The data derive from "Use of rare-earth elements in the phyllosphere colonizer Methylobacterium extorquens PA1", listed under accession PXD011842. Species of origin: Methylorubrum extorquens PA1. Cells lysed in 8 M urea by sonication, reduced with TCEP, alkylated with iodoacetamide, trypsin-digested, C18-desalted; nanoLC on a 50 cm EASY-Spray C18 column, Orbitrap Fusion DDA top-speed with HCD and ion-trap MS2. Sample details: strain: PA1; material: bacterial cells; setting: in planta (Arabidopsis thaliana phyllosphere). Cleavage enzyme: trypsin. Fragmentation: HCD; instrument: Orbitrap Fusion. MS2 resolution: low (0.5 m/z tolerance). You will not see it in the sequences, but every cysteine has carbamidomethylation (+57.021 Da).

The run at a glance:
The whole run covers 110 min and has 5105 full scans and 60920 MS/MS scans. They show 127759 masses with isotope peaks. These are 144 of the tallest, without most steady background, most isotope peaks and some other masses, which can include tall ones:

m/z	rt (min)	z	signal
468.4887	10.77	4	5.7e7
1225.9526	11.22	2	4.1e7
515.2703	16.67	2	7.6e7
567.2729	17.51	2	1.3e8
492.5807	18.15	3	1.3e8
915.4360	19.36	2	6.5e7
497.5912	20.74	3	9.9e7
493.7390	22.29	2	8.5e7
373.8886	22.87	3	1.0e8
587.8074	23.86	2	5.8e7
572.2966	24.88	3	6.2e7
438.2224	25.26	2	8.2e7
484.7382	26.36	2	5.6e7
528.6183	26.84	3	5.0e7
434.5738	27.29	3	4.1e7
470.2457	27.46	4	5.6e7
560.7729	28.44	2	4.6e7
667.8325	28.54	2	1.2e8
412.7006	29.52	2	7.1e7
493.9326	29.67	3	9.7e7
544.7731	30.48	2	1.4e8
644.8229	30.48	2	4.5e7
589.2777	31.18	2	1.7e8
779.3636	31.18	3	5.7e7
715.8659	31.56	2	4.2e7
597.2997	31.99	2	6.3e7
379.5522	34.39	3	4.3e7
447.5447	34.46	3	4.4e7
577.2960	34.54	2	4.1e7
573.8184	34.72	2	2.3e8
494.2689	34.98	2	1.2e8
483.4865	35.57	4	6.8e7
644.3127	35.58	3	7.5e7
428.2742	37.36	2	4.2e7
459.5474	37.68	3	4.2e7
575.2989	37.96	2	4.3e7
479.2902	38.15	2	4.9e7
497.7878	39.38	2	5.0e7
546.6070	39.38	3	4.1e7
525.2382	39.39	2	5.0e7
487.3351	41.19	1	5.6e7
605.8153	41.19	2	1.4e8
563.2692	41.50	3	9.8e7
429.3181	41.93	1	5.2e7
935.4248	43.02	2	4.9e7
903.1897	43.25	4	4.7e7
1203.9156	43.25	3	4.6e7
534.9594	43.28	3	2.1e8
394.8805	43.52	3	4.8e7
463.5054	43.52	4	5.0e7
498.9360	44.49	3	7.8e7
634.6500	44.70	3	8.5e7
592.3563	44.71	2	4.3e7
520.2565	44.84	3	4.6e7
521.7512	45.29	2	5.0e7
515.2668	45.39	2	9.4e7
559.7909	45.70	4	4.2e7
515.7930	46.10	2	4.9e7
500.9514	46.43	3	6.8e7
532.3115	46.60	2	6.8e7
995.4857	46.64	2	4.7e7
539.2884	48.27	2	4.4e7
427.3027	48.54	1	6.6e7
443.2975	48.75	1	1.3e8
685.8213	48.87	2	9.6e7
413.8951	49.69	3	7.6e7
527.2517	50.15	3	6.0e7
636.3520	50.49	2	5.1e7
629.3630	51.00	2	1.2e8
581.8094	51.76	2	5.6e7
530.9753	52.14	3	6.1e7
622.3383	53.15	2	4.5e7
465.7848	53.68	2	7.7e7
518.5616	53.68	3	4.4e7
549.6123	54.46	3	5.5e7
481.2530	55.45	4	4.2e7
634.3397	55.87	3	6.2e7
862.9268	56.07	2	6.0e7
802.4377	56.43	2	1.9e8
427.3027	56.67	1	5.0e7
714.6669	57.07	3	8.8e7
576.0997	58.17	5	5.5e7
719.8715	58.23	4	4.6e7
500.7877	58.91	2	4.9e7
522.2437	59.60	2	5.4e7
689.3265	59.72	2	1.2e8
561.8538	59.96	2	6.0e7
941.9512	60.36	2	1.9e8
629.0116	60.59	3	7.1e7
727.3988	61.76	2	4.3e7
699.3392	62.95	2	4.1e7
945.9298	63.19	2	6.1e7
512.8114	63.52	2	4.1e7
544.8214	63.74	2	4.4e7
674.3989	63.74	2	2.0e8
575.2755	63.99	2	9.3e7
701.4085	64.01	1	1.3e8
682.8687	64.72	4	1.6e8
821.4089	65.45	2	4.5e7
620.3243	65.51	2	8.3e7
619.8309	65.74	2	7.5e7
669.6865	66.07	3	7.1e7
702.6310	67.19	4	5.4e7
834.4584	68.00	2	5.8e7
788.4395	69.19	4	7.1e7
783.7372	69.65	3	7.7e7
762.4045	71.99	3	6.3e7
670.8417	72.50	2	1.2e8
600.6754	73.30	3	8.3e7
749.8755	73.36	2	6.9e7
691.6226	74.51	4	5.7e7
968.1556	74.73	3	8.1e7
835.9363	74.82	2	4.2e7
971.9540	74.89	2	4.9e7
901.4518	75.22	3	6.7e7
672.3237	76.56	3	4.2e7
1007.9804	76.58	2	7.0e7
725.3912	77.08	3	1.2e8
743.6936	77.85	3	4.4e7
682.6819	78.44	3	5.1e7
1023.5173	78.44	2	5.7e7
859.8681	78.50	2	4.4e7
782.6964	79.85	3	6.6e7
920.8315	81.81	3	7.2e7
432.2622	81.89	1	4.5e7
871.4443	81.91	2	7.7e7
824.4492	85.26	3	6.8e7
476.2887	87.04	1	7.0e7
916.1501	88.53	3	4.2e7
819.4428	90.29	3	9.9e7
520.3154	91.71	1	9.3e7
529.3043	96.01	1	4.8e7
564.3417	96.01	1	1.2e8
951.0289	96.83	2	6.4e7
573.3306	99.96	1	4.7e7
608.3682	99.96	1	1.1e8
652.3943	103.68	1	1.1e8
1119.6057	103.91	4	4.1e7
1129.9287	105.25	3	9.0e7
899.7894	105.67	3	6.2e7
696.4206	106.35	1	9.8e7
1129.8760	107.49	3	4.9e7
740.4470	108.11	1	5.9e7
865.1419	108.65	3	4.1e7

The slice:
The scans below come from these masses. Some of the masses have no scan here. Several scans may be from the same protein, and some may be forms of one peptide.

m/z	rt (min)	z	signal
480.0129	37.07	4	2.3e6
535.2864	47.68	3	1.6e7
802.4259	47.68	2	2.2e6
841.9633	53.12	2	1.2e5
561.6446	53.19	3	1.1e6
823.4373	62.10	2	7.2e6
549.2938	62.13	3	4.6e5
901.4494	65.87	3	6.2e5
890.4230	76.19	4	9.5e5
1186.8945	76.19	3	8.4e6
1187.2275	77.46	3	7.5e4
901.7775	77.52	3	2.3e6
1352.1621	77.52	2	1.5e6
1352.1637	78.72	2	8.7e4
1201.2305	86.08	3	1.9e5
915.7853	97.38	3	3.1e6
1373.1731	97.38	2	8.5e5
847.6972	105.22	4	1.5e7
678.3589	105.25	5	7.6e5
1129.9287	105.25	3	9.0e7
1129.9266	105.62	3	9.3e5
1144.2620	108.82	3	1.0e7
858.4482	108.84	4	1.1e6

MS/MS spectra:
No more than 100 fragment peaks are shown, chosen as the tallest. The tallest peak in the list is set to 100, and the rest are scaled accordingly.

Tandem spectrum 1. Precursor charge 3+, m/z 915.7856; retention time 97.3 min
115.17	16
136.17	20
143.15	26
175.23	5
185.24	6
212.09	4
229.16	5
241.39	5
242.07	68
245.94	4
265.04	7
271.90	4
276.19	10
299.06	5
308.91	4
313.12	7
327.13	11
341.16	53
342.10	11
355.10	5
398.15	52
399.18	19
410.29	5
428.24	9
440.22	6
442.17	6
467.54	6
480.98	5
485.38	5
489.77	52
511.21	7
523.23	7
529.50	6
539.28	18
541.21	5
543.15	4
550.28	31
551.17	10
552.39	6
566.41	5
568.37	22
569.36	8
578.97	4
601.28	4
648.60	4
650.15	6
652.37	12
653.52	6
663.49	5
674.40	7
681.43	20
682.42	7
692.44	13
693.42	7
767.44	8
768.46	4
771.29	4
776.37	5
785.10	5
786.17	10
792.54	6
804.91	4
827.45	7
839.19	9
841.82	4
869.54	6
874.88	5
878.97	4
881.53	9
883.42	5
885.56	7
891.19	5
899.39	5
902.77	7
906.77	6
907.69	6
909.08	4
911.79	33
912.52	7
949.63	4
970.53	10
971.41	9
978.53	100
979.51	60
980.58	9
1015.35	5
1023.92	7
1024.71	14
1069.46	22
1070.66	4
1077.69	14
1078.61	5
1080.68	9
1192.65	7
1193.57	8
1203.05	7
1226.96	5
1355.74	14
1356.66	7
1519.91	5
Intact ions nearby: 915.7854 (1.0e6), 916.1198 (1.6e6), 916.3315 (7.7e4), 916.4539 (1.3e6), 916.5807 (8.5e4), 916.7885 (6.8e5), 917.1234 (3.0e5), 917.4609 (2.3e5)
Assignment: (+43.01)-VVVGSTLPSSGVTYYDVPNDYNVTR (90%)
From: DUF1236 domain-containing protein (BK022_06895, A0A1S1P7H2, Methylorubrum extorquens)
Assigned peaks: y8 = 978.53; b2 = 242.07; y8 isotope = 979.51; b3 = 341.16; b4 = 398.15; y8++ = 489.77; b1 = 143.15; b6-H2O = 568.37; b7-H2O = 681.43; imm(Y) = 136.17; b4 isotope = 399.18; y9++ = 539.28; a1 = 115.17; y9 = 1077.69; y11 = 1355.74; y5 = 652.37; y2 = 276.19; b10 = 970.53; y19++ = 1080.68; y7 = 881.53; y6 = 767.44; b6-H2O isotope = 569.36; b7-H2O isotope = 682.42; y18++ = 1023.92; y10 = 1192.65; y22++ = 1203.05; y11 isotope = 1356.66; y5 isotope = 653.52; y1 = 175.23; b5 = 485.38; y9 isotope = 1078.61; b9 = 883.42; y6 isotope = 768.46

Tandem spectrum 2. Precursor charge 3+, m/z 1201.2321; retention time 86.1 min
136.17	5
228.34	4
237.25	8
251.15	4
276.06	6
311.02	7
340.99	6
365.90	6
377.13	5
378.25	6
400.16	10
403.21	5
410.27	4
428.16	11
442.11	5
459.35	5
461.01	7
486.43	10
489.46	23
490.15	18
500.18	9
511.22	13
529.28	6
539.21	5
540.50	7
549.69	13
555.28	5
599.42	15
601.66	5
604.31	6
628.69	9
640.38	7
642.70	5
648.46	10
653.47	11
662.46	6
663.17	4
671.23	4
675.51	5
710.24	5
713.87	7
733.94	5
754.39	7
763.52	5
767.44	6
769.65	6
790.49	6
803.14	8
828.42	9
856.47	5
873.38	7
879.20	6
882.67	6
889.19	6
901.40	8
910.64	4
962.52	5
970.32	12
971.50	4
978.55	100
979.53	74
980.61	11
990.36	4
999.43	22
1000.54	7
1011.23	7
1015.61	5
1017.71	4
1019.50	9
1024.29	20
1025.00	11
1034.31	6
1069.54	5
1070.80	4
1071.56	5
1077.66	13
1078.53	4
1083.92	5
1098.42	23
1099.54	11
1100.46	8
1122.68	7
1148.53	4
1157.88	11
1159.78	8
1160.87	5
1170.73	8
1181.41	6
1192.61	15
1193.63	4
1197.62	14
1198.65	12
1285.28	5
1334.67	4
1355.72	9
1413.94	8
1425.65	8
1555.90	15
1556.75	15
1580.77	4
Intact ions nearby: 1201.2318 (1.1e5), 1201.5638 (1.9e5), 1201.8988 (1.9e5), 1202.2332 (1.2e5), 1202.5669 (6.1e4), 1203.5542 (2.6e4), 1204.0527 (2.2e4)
Assignment: unassigned

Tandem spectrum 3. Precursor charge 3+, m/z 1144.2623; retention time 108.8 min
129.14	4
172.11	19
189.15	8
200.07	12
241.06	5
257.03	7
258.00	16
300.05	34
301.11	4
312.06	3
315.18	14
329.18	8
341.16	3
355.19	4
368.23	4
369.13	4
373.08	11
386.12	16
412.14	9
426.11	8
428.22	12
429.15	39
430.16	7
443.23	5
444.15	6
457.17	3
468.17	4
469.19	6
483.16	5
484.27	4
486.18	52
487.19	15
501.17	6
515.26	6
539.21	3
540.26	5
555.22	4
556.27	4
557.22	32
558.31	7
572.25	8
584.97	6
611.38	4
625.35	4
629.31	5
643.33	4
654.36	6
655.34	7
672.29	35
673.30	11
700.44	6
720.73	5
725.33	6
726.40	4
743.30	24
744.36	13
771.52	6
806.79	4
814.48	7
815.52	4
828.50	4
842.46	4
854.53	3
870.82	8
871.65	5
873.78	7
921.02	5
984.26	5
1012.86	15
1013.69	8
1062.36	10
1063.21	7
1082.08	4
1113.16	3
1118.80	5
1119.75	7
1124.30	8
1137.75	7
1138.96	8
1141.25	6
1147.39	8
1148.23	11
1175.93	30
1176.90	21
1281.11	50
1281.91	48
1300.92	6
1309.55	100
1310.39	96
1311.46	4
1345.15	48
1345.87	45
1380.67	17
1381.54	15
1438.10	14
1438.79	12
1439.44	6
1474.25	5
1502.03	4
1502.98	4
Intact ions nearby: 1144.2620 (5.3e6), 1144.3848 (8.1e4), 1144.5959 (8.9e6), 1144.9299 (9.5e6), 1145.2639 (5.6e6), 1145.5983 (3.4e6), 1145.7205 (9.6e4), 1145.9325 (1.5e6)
Assignment: (+43.01)-GAQEGADAAGPIGGIVGGAVGAATGTIGGILGVEDRPR (70%) / other (30%)
From: DUF1236 domain-containing protein (BK022_06895, A0A1S1P7H2, Methylorubrum extorquens), if the peptide is right
Assigned peaks: y29++ = 1309.55; b5 = 486.18; y28++ = 1281.11; y30++ = 1345.15; b4 = 429.15; y5 or b7 = 672.29; b3 = 300.05; b6 = 557.22; y26++ = 1175.93; b8 = 743.30; b2 = 172.11; b33++ or y31++ = 1380.67; y6++ = 386.12; y22++ = 1012.86; b5 isotope = 487.19; y32++ = 1438.10; b8 isotope = 744.36; y3 = 428.22; y23++ = 1062.36; b4-NH3 = 412.14; b6 isotope = 558.31; b4 isotope = 430.16; b8-H2O = 725.33; b5-NH3 = 469.19; y24++ = 1118.80; y21++ = 984.26; b6-NH3 = 540.26; y7 = 828.50; b5-H2O = 468.17; b6-H2O = 539.21

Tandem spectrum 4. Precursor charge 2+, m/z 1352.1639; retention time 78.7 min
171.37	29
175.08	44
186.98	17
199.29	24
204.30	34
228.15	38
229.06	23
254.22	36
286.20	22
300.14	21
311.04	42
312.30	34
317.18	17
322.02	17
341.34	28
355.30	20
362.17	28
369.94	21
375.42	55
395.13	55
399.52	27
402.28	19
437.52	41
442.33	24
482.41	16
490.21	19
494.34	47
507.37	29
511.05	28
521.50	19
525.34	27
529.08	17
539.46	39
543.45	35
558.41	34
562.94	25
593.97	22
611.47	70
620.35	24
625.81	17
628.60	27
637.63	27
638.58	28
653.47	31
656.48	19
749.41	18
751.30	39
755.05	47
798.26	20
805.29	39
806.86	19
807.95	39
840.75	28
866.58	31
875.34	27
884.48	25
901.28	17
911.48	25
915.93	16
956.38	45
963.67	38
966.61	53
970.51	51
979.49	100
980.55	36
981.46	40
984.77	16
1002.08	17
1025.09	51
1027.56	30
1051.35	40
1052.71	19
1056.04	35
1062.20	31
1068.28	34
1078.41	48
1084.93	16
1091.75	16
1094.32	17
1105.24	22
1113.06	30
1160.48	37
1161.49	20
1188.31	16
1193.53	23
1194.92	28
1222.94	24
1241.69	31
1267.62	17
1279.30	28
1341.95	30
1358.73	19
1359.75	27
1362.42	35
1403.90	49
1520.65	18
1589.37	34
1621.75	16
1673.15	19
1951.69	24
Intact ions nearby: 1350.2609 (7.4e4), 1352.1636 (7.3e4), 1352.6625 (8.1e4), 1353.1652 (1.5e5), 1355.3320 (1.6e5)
Assignment: VVVGSTLPSSGVTYYDVPNDYN(+0.98)VTR (95%)
From: DUF1236 domain-containing protein (BK022_06895, A0A1S1P7H2, Methylorubrum extorquens)
Assigned peaks: y8 = 979.49; y3 = 375.42; b11-H2O = 966.61; y9 = 1078.41; y1 = 175.08; y8 isotope = 980.55; b6 = 543.45; y5 = 653.47; b7-H2O = 638.58; b6-H2O = 525.34; b2 = 199.29; b5 = 442.33; y10 = 1193.53; b4 = 355.30; b7 = 656.48; y4 = 490.21; b11 = 984.77

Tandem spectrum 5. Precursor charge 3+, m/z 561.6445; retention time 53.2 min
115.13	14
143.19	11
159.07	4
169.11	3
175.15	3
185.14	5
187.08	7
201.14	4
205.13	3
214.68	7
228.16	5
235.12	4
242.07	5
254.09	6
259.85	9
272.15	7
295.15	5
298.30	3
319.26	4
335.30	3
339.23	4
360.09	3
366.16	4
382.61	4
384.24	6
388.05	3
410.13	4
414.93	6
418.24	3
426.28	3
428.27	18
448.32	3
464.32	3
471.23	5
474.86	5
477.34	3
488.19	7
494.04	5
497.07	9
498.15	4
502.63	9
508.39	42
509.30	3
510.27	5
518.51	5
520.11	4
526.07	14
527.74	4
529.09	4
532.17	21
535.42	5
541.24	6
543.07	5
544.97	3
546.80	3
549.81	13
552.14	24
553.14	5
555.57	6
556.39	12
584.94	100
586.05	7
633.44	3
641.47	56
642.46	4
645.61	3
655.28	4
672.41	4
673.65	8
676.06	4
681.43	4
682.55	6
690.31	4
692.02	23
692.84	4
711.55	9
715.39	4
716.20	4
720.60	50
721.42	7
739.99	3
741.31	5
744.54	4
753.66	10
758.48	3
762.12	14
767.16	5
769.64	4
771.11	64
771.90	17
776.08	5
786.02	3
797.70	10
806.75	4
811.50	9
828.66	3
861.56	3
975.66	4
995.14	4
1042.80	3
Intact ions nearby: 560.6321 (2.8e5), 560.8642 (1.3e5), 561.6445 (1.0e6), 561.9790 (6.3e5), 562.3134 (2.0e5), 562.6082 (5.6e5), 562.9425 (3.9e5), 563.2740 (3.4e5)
Assignment: AATGTIGGILGVEDRPR (99%)
From: DUF1236 domain-containing protein (BK022_06895, A0A1S1P7H2, Methylorubrum extorquens)
Assigned peaks: y11++ = 584.94; y15++ = 771.11; y12++ = 641.47; y14++ = 720.60; y13++ = 692.02; y16-H2O+++ = 532.17; y3 or b10++ = 428.27; y15-H2O++ = 762.12; a2 = 115.13; y10++ = 556.39; b2 = 143.19; y16-H2O++ = 797.70; y14-H2O++ = 711.55; y7-NH3 = 811.50; y5 = 672.41; y1 = 175.15

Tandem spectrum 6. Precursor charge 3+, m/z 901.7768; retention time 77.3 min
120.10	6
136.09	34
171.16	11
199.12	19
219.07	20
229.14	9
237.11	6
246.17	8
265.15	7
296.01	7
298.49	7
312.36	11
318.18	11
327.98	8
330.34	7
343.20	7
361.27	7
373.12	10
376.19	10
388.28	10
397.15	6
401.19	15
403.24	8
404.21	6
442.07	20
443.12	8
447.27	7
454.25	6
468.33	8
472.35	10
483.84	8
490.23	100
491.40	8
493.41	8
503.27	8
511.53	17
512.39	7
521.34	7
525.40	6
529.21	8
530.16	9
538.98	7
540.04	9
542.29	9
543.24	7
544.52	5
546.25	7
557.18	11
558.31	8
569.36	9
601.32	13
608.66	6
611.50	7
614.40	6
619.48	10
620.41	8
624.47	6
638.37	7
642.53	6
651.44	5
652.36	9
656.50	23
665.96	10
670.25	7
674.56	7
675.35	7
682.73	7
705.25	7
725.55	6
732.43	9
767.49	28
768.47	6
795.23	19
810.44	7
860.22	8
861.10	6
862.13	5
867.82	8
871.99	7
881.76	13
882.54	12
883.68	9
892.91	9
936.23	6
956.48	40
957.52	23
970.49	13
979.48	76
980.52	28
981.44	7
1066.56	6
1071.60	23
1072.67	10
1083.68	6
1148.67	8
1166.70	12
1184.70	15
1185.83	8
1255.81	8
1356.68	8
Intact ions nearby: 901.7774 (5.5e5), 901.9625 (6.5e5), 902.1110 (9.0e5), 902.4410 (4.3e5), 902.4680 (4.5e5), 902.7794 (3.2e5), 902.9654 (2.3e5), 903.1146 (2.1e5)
Same neutral mass as scan 4, in a different charge state. A modification may sit on another residue here, which would move the fragments between the two sites. Shared peaks include that scan's b2, b7 and y8.
Assignment: VVVGSTLPSSGVTYYDVPN(+0.98)DYNVTR (95%)
From: DUF1236 domain-containing protein (BK022_06895, A0A1S1P7H2, Methylorubrum extorquens)
Assigned peaks: y8++ = 490.23; y8 = 979.48; a11 = 956.48; imm(Y) = 136.09; y8 isotope = 980.52; y6 = 767.49; b7 = 656.50; y7++ or b5 = 442.07; b2 = 199.12; b13 = 1184.70; a2 = 171.16; y4-NH3 = 472.35; b12++ = 542.29; y9++ = 540.04; y5 = 652.36; y11 = 1356.68; b13 isotope = 1185.83; b14++ = 674.56; b7-H2O = 638.37; b6-H2O = 525.40; b12 = 1083.68; y6 isotope = 768.47

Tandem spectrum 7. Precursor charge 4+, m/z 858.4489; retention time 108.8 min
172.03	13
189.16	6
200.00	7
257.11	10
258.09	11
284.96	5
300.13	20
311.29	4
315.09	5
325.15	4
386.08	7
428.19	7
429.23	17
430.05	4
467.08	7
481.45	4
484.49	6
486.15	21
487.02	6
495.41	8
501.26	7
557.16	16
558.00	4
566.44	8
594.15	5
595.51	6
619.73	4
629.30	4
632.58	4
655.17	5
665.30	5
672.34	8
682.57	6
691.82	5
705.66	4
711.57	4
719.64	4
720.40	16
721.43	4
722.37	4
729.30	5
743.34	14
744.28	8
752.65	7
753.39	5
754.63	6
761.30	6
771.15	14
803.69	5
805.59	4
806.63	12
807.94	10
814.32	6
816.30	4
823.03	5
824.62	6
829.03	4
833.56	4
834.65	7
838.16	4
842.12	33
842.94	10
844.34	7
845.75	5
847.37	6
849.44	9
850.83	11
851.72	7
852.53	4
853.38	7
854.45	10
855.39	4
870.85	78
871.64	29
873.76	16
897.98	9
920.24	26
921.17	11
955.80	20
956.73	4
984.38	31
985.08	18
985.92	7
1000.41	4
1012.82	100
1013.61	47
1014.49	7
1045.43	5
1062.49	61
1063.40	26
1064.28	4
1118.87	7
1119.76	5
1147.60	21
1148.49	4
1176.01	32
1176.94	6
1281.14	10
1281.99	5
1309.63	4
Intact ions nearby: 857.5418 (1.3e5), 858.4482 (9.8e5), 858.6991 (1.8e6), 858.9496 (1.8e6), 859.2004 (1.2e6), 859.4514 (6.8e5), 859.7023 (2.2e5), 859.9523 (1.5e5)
Assignment: (+43.01)-GAQEGADAAGPIGGIVGGAVGAATGTIGGILGVEDRPR (90%)
From: DUF1236 domain-containing protein (BK022_06895, A0A1S1P7H2, Methylorubrum extorquens)
Assigned peaks: y22++ = 1012.82; y18++ = 870.85; y23++ = 1062.49; y17++ = 842.12; y26++ = 1176.01; y21++ = 984.38; y19++ = 920.24; y25++ = 1147.60; b5 = 486.15; y20++ = 955.80; b3 = 300.13; b4 = 429.23; b6 = 557.16; y14++ = 720.40; y15++ or y6 = 771.15; b8 = 743.34; b2 = 172.03; y16++ = 806.63; y28++ = 1281.14; b8 isotope = 744.28; y3 = 428.19; b9 = 814.32; b5 isotope = 487.02; y6-H2O = 753.39; b4 isotope = 430.05; b6 isotope = 558.00

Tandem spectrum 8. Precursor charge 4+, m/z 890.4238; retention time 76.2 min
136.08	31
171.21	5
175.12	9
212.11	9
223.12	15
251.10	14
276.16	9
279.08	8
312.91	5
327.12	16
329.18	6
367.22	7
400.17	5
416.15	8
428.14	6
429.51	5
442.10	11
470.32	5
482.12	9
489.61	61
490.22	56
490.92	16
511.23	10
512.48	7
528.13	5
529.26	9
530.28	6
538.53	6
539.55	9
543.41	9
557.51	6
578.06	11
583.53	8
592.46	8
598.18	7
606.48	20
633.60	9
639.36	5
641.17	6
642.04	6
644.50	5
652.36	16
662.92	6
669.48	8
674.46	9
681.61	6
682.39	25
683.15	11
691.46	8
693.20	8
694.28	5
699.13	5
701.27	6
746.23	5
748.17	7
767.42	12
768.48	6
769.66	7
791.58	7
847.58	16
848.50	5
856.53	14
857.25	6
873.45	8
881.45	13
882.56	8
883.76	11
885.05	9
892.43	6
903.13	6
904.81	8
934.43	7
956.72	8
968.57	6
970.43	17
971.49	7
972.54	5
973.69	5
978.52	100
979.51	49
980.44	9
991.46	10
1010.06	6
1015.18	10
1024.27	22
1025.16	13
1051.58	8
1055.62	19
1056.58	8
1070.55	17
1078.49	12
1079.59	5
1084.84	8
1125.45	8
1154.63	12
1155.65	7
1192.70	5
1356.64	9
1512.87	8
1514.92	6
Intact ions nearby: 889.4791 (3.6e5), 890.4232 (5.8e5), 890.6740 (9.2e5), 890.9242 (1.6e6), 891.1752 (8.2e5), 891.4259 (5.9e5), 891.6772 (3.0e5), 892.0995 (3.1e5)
Against scan 1, this peptide measures about 813.33 Da heavier. Recurring here: that scan's y5, y6, y7, y8, y8++, y9++, y10 and y18++. Moved by the same mass: that scan's b2 to 1055.62 (b9 here), b3 to 1154.63 (b10 here).
Assignment: SYDYDGRVVVGSTLPSSGVTYYDVPNDYNVTR (99%)
From: DUF1236 domain-containing protein (BK022_06895, A0A1S1P7H2, Methylorubrum extorquens)
Assigned peaks: y8 = 978.52; y8++ = 489.61; y8 isotope = 979.51; imm(Y) = 136.08; y18++ = 1024.27; b11++ = 606.48; b9 = 1055.62; b19++ = 970.43; y5 = 652.36; a2 = 223.12; b2 = 251.10; y7 = 881.45; b10 = 1154.63; y6 = 767.42; b10++ = 578.06; y18-H2O++ = 1015.18; b4-H2O = 511.23; y9++ = 539.55; y2 = 276.16; y1 = 175.12; b4 = 529.26; b9 isotope = 1056.58; y7 isotope = 882.56; b14 = 1512.87; b10 isotope = 1155.65; b17++ = 892.43; b7 = 857.25; b6 = 701.27; y6 isotope = 768.48; y10 = 1192.70

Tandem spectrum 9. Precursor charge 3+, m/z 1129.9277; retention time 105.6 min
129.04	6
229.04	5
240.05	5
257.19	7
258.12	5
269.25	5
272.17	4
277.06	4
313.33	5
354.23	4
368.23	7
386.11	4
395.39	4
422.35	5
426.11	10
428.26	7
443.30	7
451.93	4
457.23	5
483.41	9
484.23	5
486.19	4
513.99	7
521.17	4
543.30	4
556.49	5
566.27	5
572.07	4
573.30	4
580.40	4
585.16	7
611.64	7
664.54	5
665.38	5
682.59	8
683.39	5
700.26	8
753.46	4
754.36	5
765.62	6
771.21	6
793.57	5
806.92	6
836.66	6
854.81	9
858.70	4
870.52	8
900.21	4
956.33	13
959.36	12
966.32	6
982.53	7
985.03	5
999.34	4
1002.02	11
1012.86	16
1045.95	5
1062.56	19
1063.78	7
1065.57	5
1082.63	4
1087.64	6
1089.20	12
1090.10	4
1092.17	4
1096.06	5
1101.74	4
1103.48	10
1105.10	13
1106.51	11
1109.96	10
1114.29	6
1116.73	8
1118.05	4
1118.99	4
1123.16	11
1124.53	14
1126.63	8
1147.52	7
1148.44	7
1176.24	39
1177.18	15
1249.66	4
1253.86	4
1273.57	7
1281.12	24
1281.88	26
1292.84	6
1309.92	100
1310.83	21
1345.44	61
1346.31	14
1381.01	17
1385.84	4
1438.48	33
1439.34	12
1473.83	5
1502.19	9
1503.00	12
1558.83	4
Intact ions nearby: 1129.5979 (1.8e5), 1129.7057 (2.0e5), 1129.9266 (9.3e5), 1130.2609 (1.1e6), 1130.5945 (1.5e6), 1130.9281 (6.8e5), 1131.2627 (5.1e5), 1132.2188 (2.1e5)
Against scan 7, this peptide measures about 43.01 Da lighter. Recurring here: that scan's y3, y22++ and y23++. Moved by the same mass: that scan's b2 to 129.04, b3 to 257.19, b5 to 443.30, b8 to 700.26.
Assignment: GAQEGADAAGPIGGIVGGAVGAATGTIGGILGVEDRPR (98%)
From: DUF1236 domain-containing protein (BK022_06895, A0A1S1P7H2, Methylorubrum extorquens)
Assigned peaks: y12 = 1281.88; y28++ or b31++ = 1281.12; y23++ = 1062.56; y22++ = 1012.86; y37-H2O+++ = 1105.10; b5-NH3 = 426.11; y34++ = 1502.19; b8 = 700.26; b3 = 257.19; b5 = 443.30; y3 = 428.26; b4-H2O = 368.23; b2 = 129.04; a3 = 229.04; b3-NH3 = 240.05; b36++ = 1558.83; y4 = 543.30

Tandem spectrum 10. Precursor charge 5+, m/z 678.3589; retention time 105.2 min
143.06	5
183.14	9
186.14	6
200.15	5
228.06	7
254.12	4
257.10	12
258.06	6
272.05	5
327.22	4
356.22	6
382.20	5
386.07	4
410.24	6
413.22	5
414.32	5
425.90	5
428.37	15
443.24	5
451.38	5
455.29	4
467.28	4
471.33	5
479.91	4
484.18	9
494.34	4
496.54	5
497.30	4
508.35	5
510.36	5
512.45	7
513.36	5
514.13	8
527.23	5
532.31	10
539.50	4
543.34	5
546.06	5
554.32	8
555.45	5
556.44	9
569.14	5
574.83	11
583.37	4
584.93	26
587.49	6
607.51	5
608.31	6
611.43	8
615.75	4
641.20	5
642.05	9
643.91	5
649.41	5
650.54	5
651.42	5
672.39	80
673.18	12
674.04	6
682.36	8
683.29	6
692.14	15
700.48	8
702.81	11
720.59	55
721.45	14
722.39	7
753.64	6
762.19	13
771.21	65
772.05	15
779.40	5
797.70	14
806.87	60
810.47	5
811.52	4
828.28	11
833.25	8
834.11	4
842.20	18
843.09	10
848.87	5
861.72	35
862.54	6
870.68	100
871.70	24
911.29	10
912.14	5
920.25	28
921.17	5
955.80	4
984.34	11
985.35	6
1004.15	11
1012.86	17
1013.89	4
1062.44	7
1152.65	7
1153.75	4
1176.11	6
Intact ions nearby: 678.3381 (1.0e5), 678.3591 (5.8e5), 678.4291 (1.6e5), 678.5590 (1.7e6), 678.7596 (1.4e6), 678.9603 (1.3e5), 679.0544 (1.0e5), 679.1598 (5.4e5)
Same neutral mass as scan 9, in a different charge state and at about the same time. Shared peaks include that scan's b3, b5, y3, y4 and y22++.
Assignment: GAQEGADAAGPIGGIVGGAVGAATGTIGGILGVEDRPR (99%)
From: DUF1236 domain-containing protein (BK022_06895, A0A1S1P7H2, Methylorubrum extorquens)
Assigned peaks: y18++ = 870.68; y5 = 672.39; y6 or b9 = 771.21; y16++ = 806.87; y14++ = 720.59; y19++ = 920.25; y11++ = 584.93; y17++ = 842.20; y22++ = 1012.86; y3 = 428.37; y13++ = 692.14; b3 = 257.10; y7 or b10 = 828.28; y21++ = 984.34; y19-H2O++ or y19-NH3++ = 911.29; y10++ = 556.44; b6 = 514.13; b5 = 443.24; y4 = 543.34

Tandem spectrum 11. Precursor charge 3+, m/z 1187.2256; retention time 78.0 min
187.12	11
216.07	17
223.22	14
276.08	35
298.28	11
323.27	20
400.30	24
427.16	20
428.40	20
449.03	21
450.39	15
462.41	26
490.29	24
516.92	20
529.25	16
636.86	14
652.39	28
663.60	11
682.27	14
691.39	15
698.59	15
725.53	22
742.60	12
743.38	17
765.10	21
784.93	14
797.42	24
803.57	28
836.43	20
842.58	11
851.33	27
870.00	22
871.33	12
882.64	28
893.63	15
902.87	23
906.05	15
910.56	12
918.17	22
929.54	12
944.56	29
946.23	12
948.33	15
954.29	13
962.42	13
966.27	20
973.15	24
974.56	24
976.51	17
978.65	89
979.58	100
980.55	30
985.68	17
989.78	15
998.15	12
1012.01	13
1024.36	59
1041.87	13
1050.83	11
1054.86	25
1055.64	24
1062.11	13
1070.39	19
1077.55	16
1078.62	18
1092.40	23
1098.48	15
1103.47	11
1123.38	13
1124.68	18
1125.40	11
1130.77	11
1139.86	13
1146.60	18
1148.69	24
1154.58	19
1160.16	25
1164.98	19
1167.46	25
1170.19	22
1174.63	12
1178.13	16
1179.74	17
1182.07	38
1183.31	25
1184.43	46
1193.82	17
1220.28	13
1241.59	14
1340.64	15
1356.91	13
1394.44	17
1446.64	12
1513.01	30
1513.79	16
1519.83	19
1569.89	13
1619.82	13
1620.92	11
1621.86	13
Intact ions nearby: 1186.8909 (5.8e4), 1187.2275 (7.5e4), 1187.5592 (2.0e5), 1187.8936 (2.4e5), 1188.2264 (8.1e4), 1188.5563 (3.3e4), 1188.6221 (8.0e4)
Relative to scan 8, this peptide measures about 0.99 Da heavier. Recurring here: that scan's b4, b10, b14, y2, y5 and y18++.
Assignment: SYDYDGRVVVGSTLPSSGVTYYDVPN(+0.98)DYNVTR (70%) / SYDYDGRVVVGSTLPSSGVTYYDVPNDYN(+0.98)VTR (15%) / other (15%)
The fragments leave the site open.
From: DUF1236 domain-containing protein (BK022_06895, A0A1S1P7H2, Methylorubrum extorquens)
Assigned peaks (best match): y8 = 979.58; y18++ = 1024.36; b22++ = 1184.43; y2 = 276.08; b14 = 1513.01; y8 isotope = 980.55; y7 = 882.64; y5 = 652.39; y12 = 1519.83; b10 = 1154.58; y9 = 1078.62; y10 or b11-H2O = 1193.82; b4 = 529.25; a2 = 223.22; y11 = 1356.91

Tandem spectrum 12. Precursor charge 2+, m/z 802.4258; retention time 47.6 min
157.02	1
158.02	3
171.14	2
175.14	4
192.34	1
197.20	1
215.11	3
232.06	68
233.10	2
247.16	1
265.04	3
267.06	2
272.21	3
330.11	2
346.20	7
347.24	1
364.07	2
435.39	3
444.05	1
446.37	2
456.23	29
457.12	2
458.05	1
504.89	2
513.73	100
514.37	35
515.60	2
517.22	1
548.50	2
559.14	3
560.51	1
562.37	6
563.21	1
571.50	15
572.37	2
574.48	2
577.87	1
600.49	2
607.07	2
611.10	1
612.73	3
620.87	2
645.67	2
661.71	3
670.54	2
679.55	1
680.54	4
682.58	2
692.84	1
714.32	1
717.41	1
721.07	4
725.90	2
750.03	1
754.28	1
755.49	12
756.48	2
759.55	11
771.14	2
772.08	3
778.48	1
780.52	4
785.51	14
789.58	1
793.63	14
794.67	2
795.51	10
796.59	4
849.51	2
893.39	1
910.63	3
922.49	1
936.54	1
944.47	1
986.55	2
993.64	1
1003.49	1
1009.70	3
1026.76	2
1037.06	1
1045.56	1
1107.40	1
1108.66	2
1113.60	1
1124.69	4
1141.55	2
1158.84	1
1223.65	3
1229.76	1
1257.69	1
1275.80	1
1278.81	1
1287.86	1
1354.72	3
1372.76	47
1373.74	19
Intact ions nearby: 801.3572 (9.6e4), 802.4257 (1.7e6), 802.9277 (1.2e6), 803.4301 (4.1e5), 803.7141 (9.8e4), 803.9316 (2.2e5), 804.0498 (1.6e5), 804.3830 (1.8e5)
Assignment: YTVVN(+0.98)DRPVLVDGR (99%)
From: DUF1236 domain-containing protein (BK022_06895, A0A1S1P7H2, Methylorubrum extorquens)
Assigned peaks: y9++ = 513.73; y2 = 232.06; b12 = 1372.76; y8++ = 456.23; b12 isotope = 1373.74; y10++ = 571.50; prec-H2O++ = 793.63; y7 = 755.49; b3-H2O = 346.20; y10-H2O++ = 562.37; y1 = 175.14; y13++ = 721.07; y10-NH3 = 1124.69; b2 = 265.04; y9-NH3 = 1009.70; y2-NH3 = 215.11; y11-NH3 = 1223.65; a4 = 435.39; y1-NH3 = 158.02; b12-H2O = 1354.72; b3 = 364.07; y9-H2O++ = 504.89; b7 = 849.51; y7 isotope = 756.48; y4 = 446.37

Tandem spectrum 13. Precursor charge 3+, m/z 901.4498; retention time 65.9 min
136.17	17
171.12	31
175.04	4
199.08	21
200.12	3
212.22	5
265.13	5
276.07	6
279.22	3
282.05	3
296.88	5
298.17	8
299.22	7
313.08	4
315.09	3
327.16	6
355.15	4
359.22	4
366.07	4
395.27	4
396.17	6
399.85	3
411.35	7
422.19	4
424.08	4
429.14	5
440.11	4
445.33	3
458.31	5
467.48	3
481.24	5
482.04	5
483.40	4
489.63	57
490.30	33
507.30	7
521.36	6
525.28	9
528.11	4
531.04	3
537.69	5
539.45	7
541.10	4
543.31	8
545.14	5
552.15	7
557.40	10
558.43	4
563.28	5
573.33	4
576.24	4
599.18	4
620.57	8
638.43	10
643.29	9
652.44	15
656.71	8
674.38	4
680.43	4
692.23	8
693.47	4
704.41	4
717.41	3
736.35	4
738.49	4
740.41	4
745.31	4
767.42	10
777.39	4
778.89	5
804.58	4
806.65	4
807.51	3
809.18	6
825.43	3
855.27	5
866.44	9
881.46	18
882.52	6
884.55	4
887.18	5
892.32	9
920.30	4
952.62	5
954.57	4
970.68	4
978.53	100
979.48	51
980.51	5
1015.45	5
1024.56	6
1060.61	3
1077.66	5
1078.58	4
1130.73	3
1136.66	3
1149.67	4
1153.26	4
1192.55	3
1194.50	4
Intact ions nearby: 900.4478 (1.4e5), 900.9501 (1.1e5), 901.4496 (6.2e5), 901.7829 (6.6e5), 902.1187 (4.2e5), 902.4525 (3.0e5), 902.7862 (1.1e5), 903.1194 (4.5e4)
Relative to scan 6, the neutral mass is about 0.98 Da lighter. Shared peaks include scan 6's b2, b7, y5 and y6.
Assignment: VVVGSTLPSSGVTYYDVPNDYNVTR (99%)
From: DUF1236 domain-containing protein (BK022_06895, A0A1S1P7H2, Methylorubrum extorquens)
Assigned peaks: y8 = 978.53; y4 or y8++ = 489.63; y8 isotope = 979.48; a2 = 171.12; b2 = 199.08; y7 = 881.46; imm(Y) = 136.17; y5 = 652.44; y6 = 767.42; b7-H2O = 638.43; b6-H2O = 525.28; b7 = 656.71; b6 = 543.31; b3 = 298.17; y7 isotope = 882.52; y9 = 1077.66; b4 = 355.15; y10 = 1192.55

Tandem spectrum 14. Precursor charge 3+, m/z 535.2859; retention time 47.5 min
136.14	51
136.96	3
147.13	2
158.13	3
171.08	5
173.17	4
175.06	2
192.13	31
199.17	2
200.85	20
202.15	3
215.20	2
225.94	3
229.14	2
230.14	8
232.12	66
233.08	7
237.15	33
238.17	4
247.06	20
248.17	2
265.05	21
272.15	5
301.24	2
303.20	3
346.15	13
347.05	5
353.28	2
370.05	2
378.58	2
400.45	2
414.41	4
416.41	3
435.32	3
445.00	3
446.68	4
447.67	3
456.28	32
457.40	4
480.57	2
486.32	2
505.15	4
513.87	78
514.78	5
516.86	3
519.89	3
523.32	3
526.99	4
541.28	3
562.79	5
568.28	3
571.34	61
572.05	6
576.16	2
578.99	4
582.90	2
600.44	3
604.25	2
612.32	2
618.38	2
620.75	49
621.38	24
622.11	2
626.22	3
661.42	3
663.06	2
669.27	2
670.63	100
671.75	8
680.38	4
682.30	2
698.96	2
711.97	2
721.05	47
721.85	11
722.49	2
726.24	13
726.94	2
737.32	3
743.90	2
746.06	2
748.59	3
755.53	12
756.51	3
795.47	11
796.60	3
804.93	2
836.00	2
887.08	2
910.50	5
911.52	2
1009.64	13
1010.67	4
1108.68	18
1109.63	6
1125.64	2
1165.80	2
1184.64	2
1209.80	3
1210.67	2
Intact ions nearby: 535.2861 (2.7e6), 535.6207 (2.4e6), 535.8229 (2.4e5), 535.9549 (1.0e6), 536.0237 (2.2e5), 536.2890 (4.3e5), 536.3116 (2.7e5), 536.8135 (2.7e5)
The same neutral mass as scan 12, in a different charge state and at about the same time. Shared peaks include that scan's b2, y1, y2, y7, y8++, y9++, y10++ and y13++.
Assignment: YTVVN(+0.98)DRPVLVDGR (99%)
From: DUF1236 domain-containing protein (BK022_06895, A0A1S1P7H2, Methylorubrum extorquens)
Assigned peaks: y12++ = 670.63; y9++ = 513.87; y2 = 232.12; y10++ = 571.34; imm(Y) = 136.14; y11++ = 620.75; y13++ = 721.05; a2 = 237.15; y8++ = 456.28; b2 = 265.05; b2-H2O = 247.06; y9-NH3 = 1009.64; b3-H2O = 346.15; y7 = 755.53; y9-NH3 isotope = 1010.67; y5-H2O = 541.28; y7 isotope = 756.51; b9++ = 523.32; y1 = 175.06

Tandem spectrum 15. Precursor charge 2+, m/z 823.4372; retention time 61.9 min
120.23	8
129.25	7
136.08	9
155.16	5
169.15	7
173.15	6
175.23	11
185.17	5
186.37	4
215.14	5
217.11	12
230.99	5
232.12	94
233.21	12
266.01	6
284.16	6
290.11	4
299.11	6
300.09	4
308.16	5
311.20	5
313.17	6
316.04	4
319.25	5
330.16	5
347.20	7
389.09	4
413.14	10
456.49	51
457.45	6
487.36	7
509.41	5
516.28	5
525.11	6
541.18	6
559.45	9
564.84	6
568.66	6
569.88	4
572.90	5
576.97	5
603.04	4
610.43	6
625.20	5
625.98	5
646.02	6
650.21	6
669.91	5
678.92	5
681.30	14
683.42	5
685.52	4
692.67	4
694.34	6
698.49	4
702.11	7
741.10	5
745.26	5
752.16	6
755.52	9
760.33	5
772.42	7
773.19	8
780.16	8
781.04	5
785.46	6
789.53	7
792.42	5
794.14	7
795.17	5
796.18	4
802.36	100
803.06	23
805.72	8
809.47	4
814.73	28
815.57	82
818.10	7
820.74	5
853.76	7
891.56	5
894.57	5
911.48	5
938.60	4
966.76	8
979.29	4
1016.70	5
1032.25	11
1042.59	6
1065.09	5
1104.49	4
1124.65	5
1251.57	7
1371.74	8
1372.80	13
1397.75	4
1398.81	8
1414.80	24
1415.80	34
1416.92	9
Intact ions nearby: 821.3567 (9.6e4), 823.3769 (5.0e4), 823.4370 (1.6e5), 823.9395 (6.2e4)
Relative to scan 12, this peptide measures about 42.02 Da heavier. The peaks in common include scan 12's y1, y2, y7 and y8++. Shifted by that mass: scan 12's b7 to 891.56, b12 to 1414.80.
Assignment: (+43.01)-YTVVNDRPVLVDGR (80%) / other (20%)
From: DUF1236 domain-containing protein (BK022_06895, A0A1S1P7H2, Methylorubrum extorquens), if the peptide is right
Assigned peaks: y2 = 232.12; y8++ = 456.49; prec-H2O++ = 814.73; b12 = 1414.80; y1 = 175.23; imm(Y) = 136.08; y7 = 755.52; y5 = 559.45; y3 = 347.20; y12++ = 669.91; b2 = 308.16; y3-NH3 = 330.16; y8-NH3 = 894.57; y2-NH3 = 215.14; b7 = 891.56; b12-NH3 = 1397.75; b2-H2O = 290.11

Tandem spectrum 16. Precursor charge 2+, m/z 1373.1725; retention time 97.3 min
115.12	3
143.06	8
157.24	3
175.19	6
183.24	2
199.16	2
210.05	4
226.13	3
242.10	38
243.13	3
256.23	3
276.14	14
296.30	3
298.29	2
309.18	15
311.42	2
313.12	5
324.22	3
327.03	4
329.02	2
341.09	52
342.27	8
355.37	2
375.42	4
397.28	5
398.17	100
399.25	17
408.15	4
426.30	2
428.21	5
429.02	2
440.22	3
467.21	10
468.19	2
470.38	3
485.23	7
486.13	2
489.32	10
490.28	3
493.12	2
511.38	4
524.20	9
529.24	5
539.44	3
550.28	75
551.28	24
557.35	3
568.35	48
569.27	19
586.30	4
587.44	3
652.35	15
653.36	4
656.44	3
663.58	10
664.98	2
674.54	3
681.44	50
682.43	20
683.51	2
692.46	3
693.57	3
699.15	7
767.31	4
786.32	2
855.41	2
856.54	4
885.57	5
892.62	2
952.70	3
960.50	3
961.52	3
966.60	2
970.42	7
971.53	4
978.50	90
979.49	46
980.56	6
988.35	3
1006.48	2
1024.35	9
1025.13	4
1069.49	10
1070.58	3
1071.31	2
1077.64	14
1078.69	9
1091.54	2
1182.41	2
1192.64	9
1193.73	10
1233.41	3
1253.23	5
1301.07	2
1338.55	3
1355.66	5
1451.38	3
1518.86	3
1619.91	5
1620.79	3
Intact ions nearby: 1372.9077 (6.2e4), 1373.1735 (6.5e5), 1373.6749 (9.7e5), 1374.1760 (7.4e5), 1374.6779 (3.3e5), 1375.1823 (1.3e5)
Same neutral mass as scan 1, at another charge and at about the same time. Shared peaks include that scan's y2, y5, y6, y8, y9, y10, y11 and y18++.
Assignment: (+43.01)-VVVGSTLPSSGVTYYDVPNDYNVTR (90%)
From: DUF1236 domain-containing protein (BK022_06895, A0A1S1P7H2, Methylorubrum extorquens)
Assigned peaks: b4 = 398.17; y8 = 978.50; b3 = 341.09; b7-H2O = 681.44; b6-H2O = 568.35; y8 isotope = 979.49; b2 = 242.10; b7-H2O isotope = 682.43; b6-H2O isotope = 569.27; b4 isotope = 399.25; y5 = 652.35; y2 = 276.14; y9 = 1077.64; y4 = 489.32; b5-H2O = 467.21; y10 = 1192.64; y9 isotope = 1078.69; y18++ = 1024.35; b1 = 143.06; b5 = 485.23; b10 = 970.42; y1 = 175.19; y11 = 1355.66; a3 = 313.12; y3 = 375.42; y5 isotope = 653.36; b10 isotope = 971.53; y6 = 767.31; b6 = 586.30; y4 isotope = 490.28; y8-NH3 = 961.52; y8-H2O = 960.50; a1 = 115.12; y11-NH3 = 1338.55; b5-H2O isotope = 468.19; a9 = 855.41; b5 isotope = 486.13

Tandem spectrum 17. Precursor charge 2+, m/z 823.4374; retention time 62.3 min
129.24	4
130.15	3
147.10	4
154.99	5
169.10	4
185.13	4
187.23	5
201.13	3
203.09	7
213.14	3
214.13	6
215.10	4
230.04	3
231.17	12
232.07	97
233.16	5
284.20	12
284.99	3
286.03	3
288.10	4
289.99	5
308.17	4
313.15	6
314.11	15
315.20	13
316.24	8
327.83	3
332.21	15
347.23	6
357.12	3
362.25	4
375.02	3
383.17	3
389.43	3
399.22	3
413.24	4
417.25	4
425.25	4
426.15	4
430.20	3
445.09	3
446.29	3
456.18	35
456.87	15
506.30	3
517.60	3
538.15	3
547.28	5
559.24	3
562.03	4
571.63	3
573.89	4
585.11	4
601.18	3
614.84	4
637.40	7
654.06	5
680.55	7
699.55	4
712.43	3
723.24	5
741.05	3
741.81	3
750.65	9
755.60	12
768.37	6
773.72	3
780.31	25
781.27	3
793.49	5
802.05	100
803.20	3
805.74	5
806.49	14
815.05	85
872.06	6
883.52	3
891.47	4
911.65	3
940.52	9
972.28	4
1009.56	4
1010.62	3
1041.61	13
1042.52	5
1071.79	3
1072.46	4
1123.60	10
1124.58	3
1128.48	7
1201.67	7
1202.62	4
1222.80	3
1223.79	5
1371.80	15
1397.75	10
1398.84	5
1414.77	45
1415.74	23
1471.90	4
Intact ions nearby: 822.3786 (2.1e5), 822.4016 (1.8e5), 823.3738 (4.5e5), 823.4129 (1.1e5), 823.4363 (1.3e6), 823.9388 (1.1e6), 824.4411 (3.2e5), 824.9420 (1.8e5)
Relative to scan 12, the neutral mass is about 42.02 Da heavier. Recurring here: that scan's y2, y4, y7 and y8++. Shifted by that mass: that scan's b7 to 891.47, b12 to 1414.77.
Assignment: (+43.01)-YTVVNDRPVLVDGR (85%) / other (15%)
From: DUF1236 domain-containing protein (BK022_06895, A0A1S1P7H2, Methylorubrum extorquens)
Assigned peaks: y2 = 232.07; b12 = 1414.77; y8++ = 456.18; b12 isotope = 1415.74; y7 = 755.60; b12-NH3 = 1397.75; y10-NH3 = 1123.60; y3 = 347.23; y2-H2O = 214.13; b12-NH3 isotope = 1398.84; y9-NH3 = 1009.56; b13 = 1471.90; b7 = 891.47; b2 = 308.17; y4 = 446.29; y10-NH3 isotope = 1124.58; b4 = 506.30; y5 = 559.24; y9-NH3 isotope = 1010.62; y8 = 911.65

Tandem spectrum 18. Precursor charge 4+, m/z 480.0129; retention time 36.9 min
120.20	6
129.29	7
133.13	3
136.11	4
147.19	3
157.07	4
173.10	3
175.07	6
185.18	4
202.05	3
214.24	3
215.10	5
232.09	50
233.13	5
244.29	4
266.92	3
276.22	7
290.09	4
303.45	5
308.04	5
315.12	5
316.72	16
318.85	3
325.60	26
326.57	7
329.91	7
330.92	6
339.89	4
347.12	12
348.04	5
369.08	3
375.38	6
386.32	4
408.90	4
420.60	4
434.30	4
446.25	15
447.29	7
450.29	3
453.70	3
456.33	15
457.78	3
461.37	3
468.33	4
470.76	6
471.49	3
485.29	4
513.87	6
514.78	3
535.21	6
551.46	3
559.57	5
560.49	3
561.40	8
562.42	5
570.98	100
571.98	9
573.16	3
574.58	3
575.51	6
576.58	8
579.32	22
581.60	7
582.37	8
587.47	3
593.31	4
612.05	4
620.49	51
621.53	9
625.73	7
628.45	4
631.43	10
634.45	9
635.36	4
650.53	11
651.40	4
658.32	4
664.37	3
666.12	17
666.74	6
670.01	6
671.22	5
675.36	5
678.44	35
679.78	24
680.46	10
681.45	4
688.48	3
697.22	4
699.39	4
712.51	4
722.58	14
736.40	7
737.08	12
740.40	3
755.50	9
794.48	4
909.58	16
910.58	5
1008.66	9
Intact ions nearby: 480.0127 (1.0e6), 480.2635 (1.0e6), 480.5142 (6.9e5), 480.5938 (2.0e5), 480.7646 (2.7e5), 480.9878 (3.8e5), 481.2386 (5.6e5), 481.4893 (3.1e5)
Relative to scan 17, the neutral mass is about 271.16 Da heavier. Recurring here: that scan's y2, y3, y4, y7 and y8++. Shifted by that mass: scan 17's b2 to 579.32 (b5 here).
Assignment: GTRYTVVNDRPVLVDGR (99%)
From: DUF1236 domain-containing protein (BK022_06895, A0A1S1P7H2, Methylorubrum extorquens)
Assigned peaks: y10++ = 570.98; y11++ = 620.49; y2 = 232.09; b6 = 678.44; b12++ = 679.78; b5 = 579.32; y8++ = 456.33; y4 = 446.25; y3 = 347.12; y9-H2O = 1008.66; y7 = 755.50; y1 = 175.07; b3 = 315.12; imm(Y) = 136.11; y6 = 658.32

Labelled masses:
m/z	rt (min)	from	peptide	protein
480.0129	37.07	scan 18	GTRYTVVNDRPVLVDGR	DUF1236 domain-containing protein (A0A1S1P7H2)
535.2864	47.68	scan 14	YTVVN(+0.98)DRPVLVDGR	DUF1236 domain-containing protein (A0A1S1P7H2)
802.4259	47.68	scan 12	YTVVN(+0.98)DRPVLVDGR	DUF1236 domain-containing protein (A0A1S1P7H2)
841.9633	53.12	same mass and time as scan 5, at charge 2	AATGTIGGILGVEDRPR	DUF1236 domain-containing protein (A0A1S1P7H2)
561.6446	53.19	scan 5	AATGTIGGILGVEDRPR	DUF1236 domain-containing protein (A0A1S1P7H2)
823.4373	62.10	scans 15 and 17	(+43.01)-YTVVNDRPVLVDGR	DUF1236 domain-containing protein (A0A1S1P7H2)
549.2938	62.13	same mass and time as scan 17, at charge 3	(+43.01)-YTVVNDRPVLVDGR	DUF1236 domain-containing protein (A0A1S1P7H2)
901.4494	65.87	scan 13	VVVGSTLPSSGVTYYDVPNDYNVTR	DUF1236 domain-containing protein (A0A1S1P7H2)
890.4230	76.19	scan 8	SYDYDGRVVVGSTLPSSGVTYYDVPNDYNVTR	DUF1236 domain-containing protein (A0A1S1P7H2)
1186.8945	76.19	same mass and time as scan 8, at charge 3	SYDYDGRVVVGSTLPSSGVTYYDVPNDYNVTR	DUF1236 domain-containing protein (A0A1S1P7H2)
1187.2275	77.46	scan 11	SYDYDGRVVVGSTLPSSGVTYYDVPN(+0.98)DYNVTR (site uncertain)	DUF1236 domain-containing protein (A0A1S1P7H2)
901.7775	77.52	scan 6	VVVGSTLPSSGVTYYDVPN(+0.98)DYNVTR	DUF1236 domain-containing protein (A0A1S1P7H2)
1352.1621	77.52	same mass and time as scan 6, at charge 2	VVVGSTLPSSGVTYYDVPN(+0.98)DYNVTR	DUF1236 domain-containing protein (A0A1S1P7H2)
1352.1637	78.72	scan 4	VVVGSTLPSSGVTYYDVPNDYN(+0.98)VTR	DUF1236 domain-containing protein (A0A1S1P7H2)
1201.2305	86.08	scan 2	unassigned	-
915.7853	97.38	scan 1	(+43.01)-VVVGSTLPSSGVTYYDVPNDYNVTR	DUF1236 domain-containing protein (A0A1S1P7H2)
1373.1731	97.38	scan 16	(+43.01)-VVVGSTLPSSGVTYYDVPNDYNVTR	DUF1236 domain-containing protein (A0A1S1P7H2)
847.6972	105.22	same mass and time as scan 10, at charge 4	GAQEGADAAGPIGGIVGGAVGAATGTIGGILGVEDRPR	DUF1236 domain-containing protein (A0A1S1P7H2)
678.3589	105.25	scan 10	GAQEGADAAGPIGGIVGGAVGAATGTIGGILGVEDRPR	DUF1236 domain-containing protein (A0A1S1P7H2)
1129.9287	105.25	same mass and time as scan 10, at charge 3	GAQEGADAAGPIGGIVGGAVGAATGTIGGILGVEDRPR	DUF1236 domain-containing protein (A0A1S1P7H2)
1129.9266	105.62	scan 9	GAQEGADAAGPIGGIVGGAVGAATGTIGGILGVEDRPR	DUF1236 domain-containing protein (A0A1S1P7H2)
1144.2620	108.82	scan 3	(+43.01)-GAQEGADAAGPIGGIVGGAVGAATGTIGGILGVEDRPR (uncertain)	DUF1236 domain-containing protein (A0A1S1P7H2), if the peptide is right
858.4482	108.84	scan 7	(+43.01)-GAQEGADAAGPIGGIVGGAVGAATGTIGGILGVEDRPR	DUF1236 domain-containing protein (A0A1S1P7H2)

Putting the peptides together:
- Scans 1, 4, 5, 6, 7, 8, 9, 10, 11, 12, 13, 14, 16, 17 and 18: 6 peptides of DUF1236 domain-containing protein (BK022_06895, A0A1S1P7H2, Methylorubrum extorquens). These scans cover residues 32-69 and 81-129 of its 137 residues. Scans 3 and 15 may belong here too.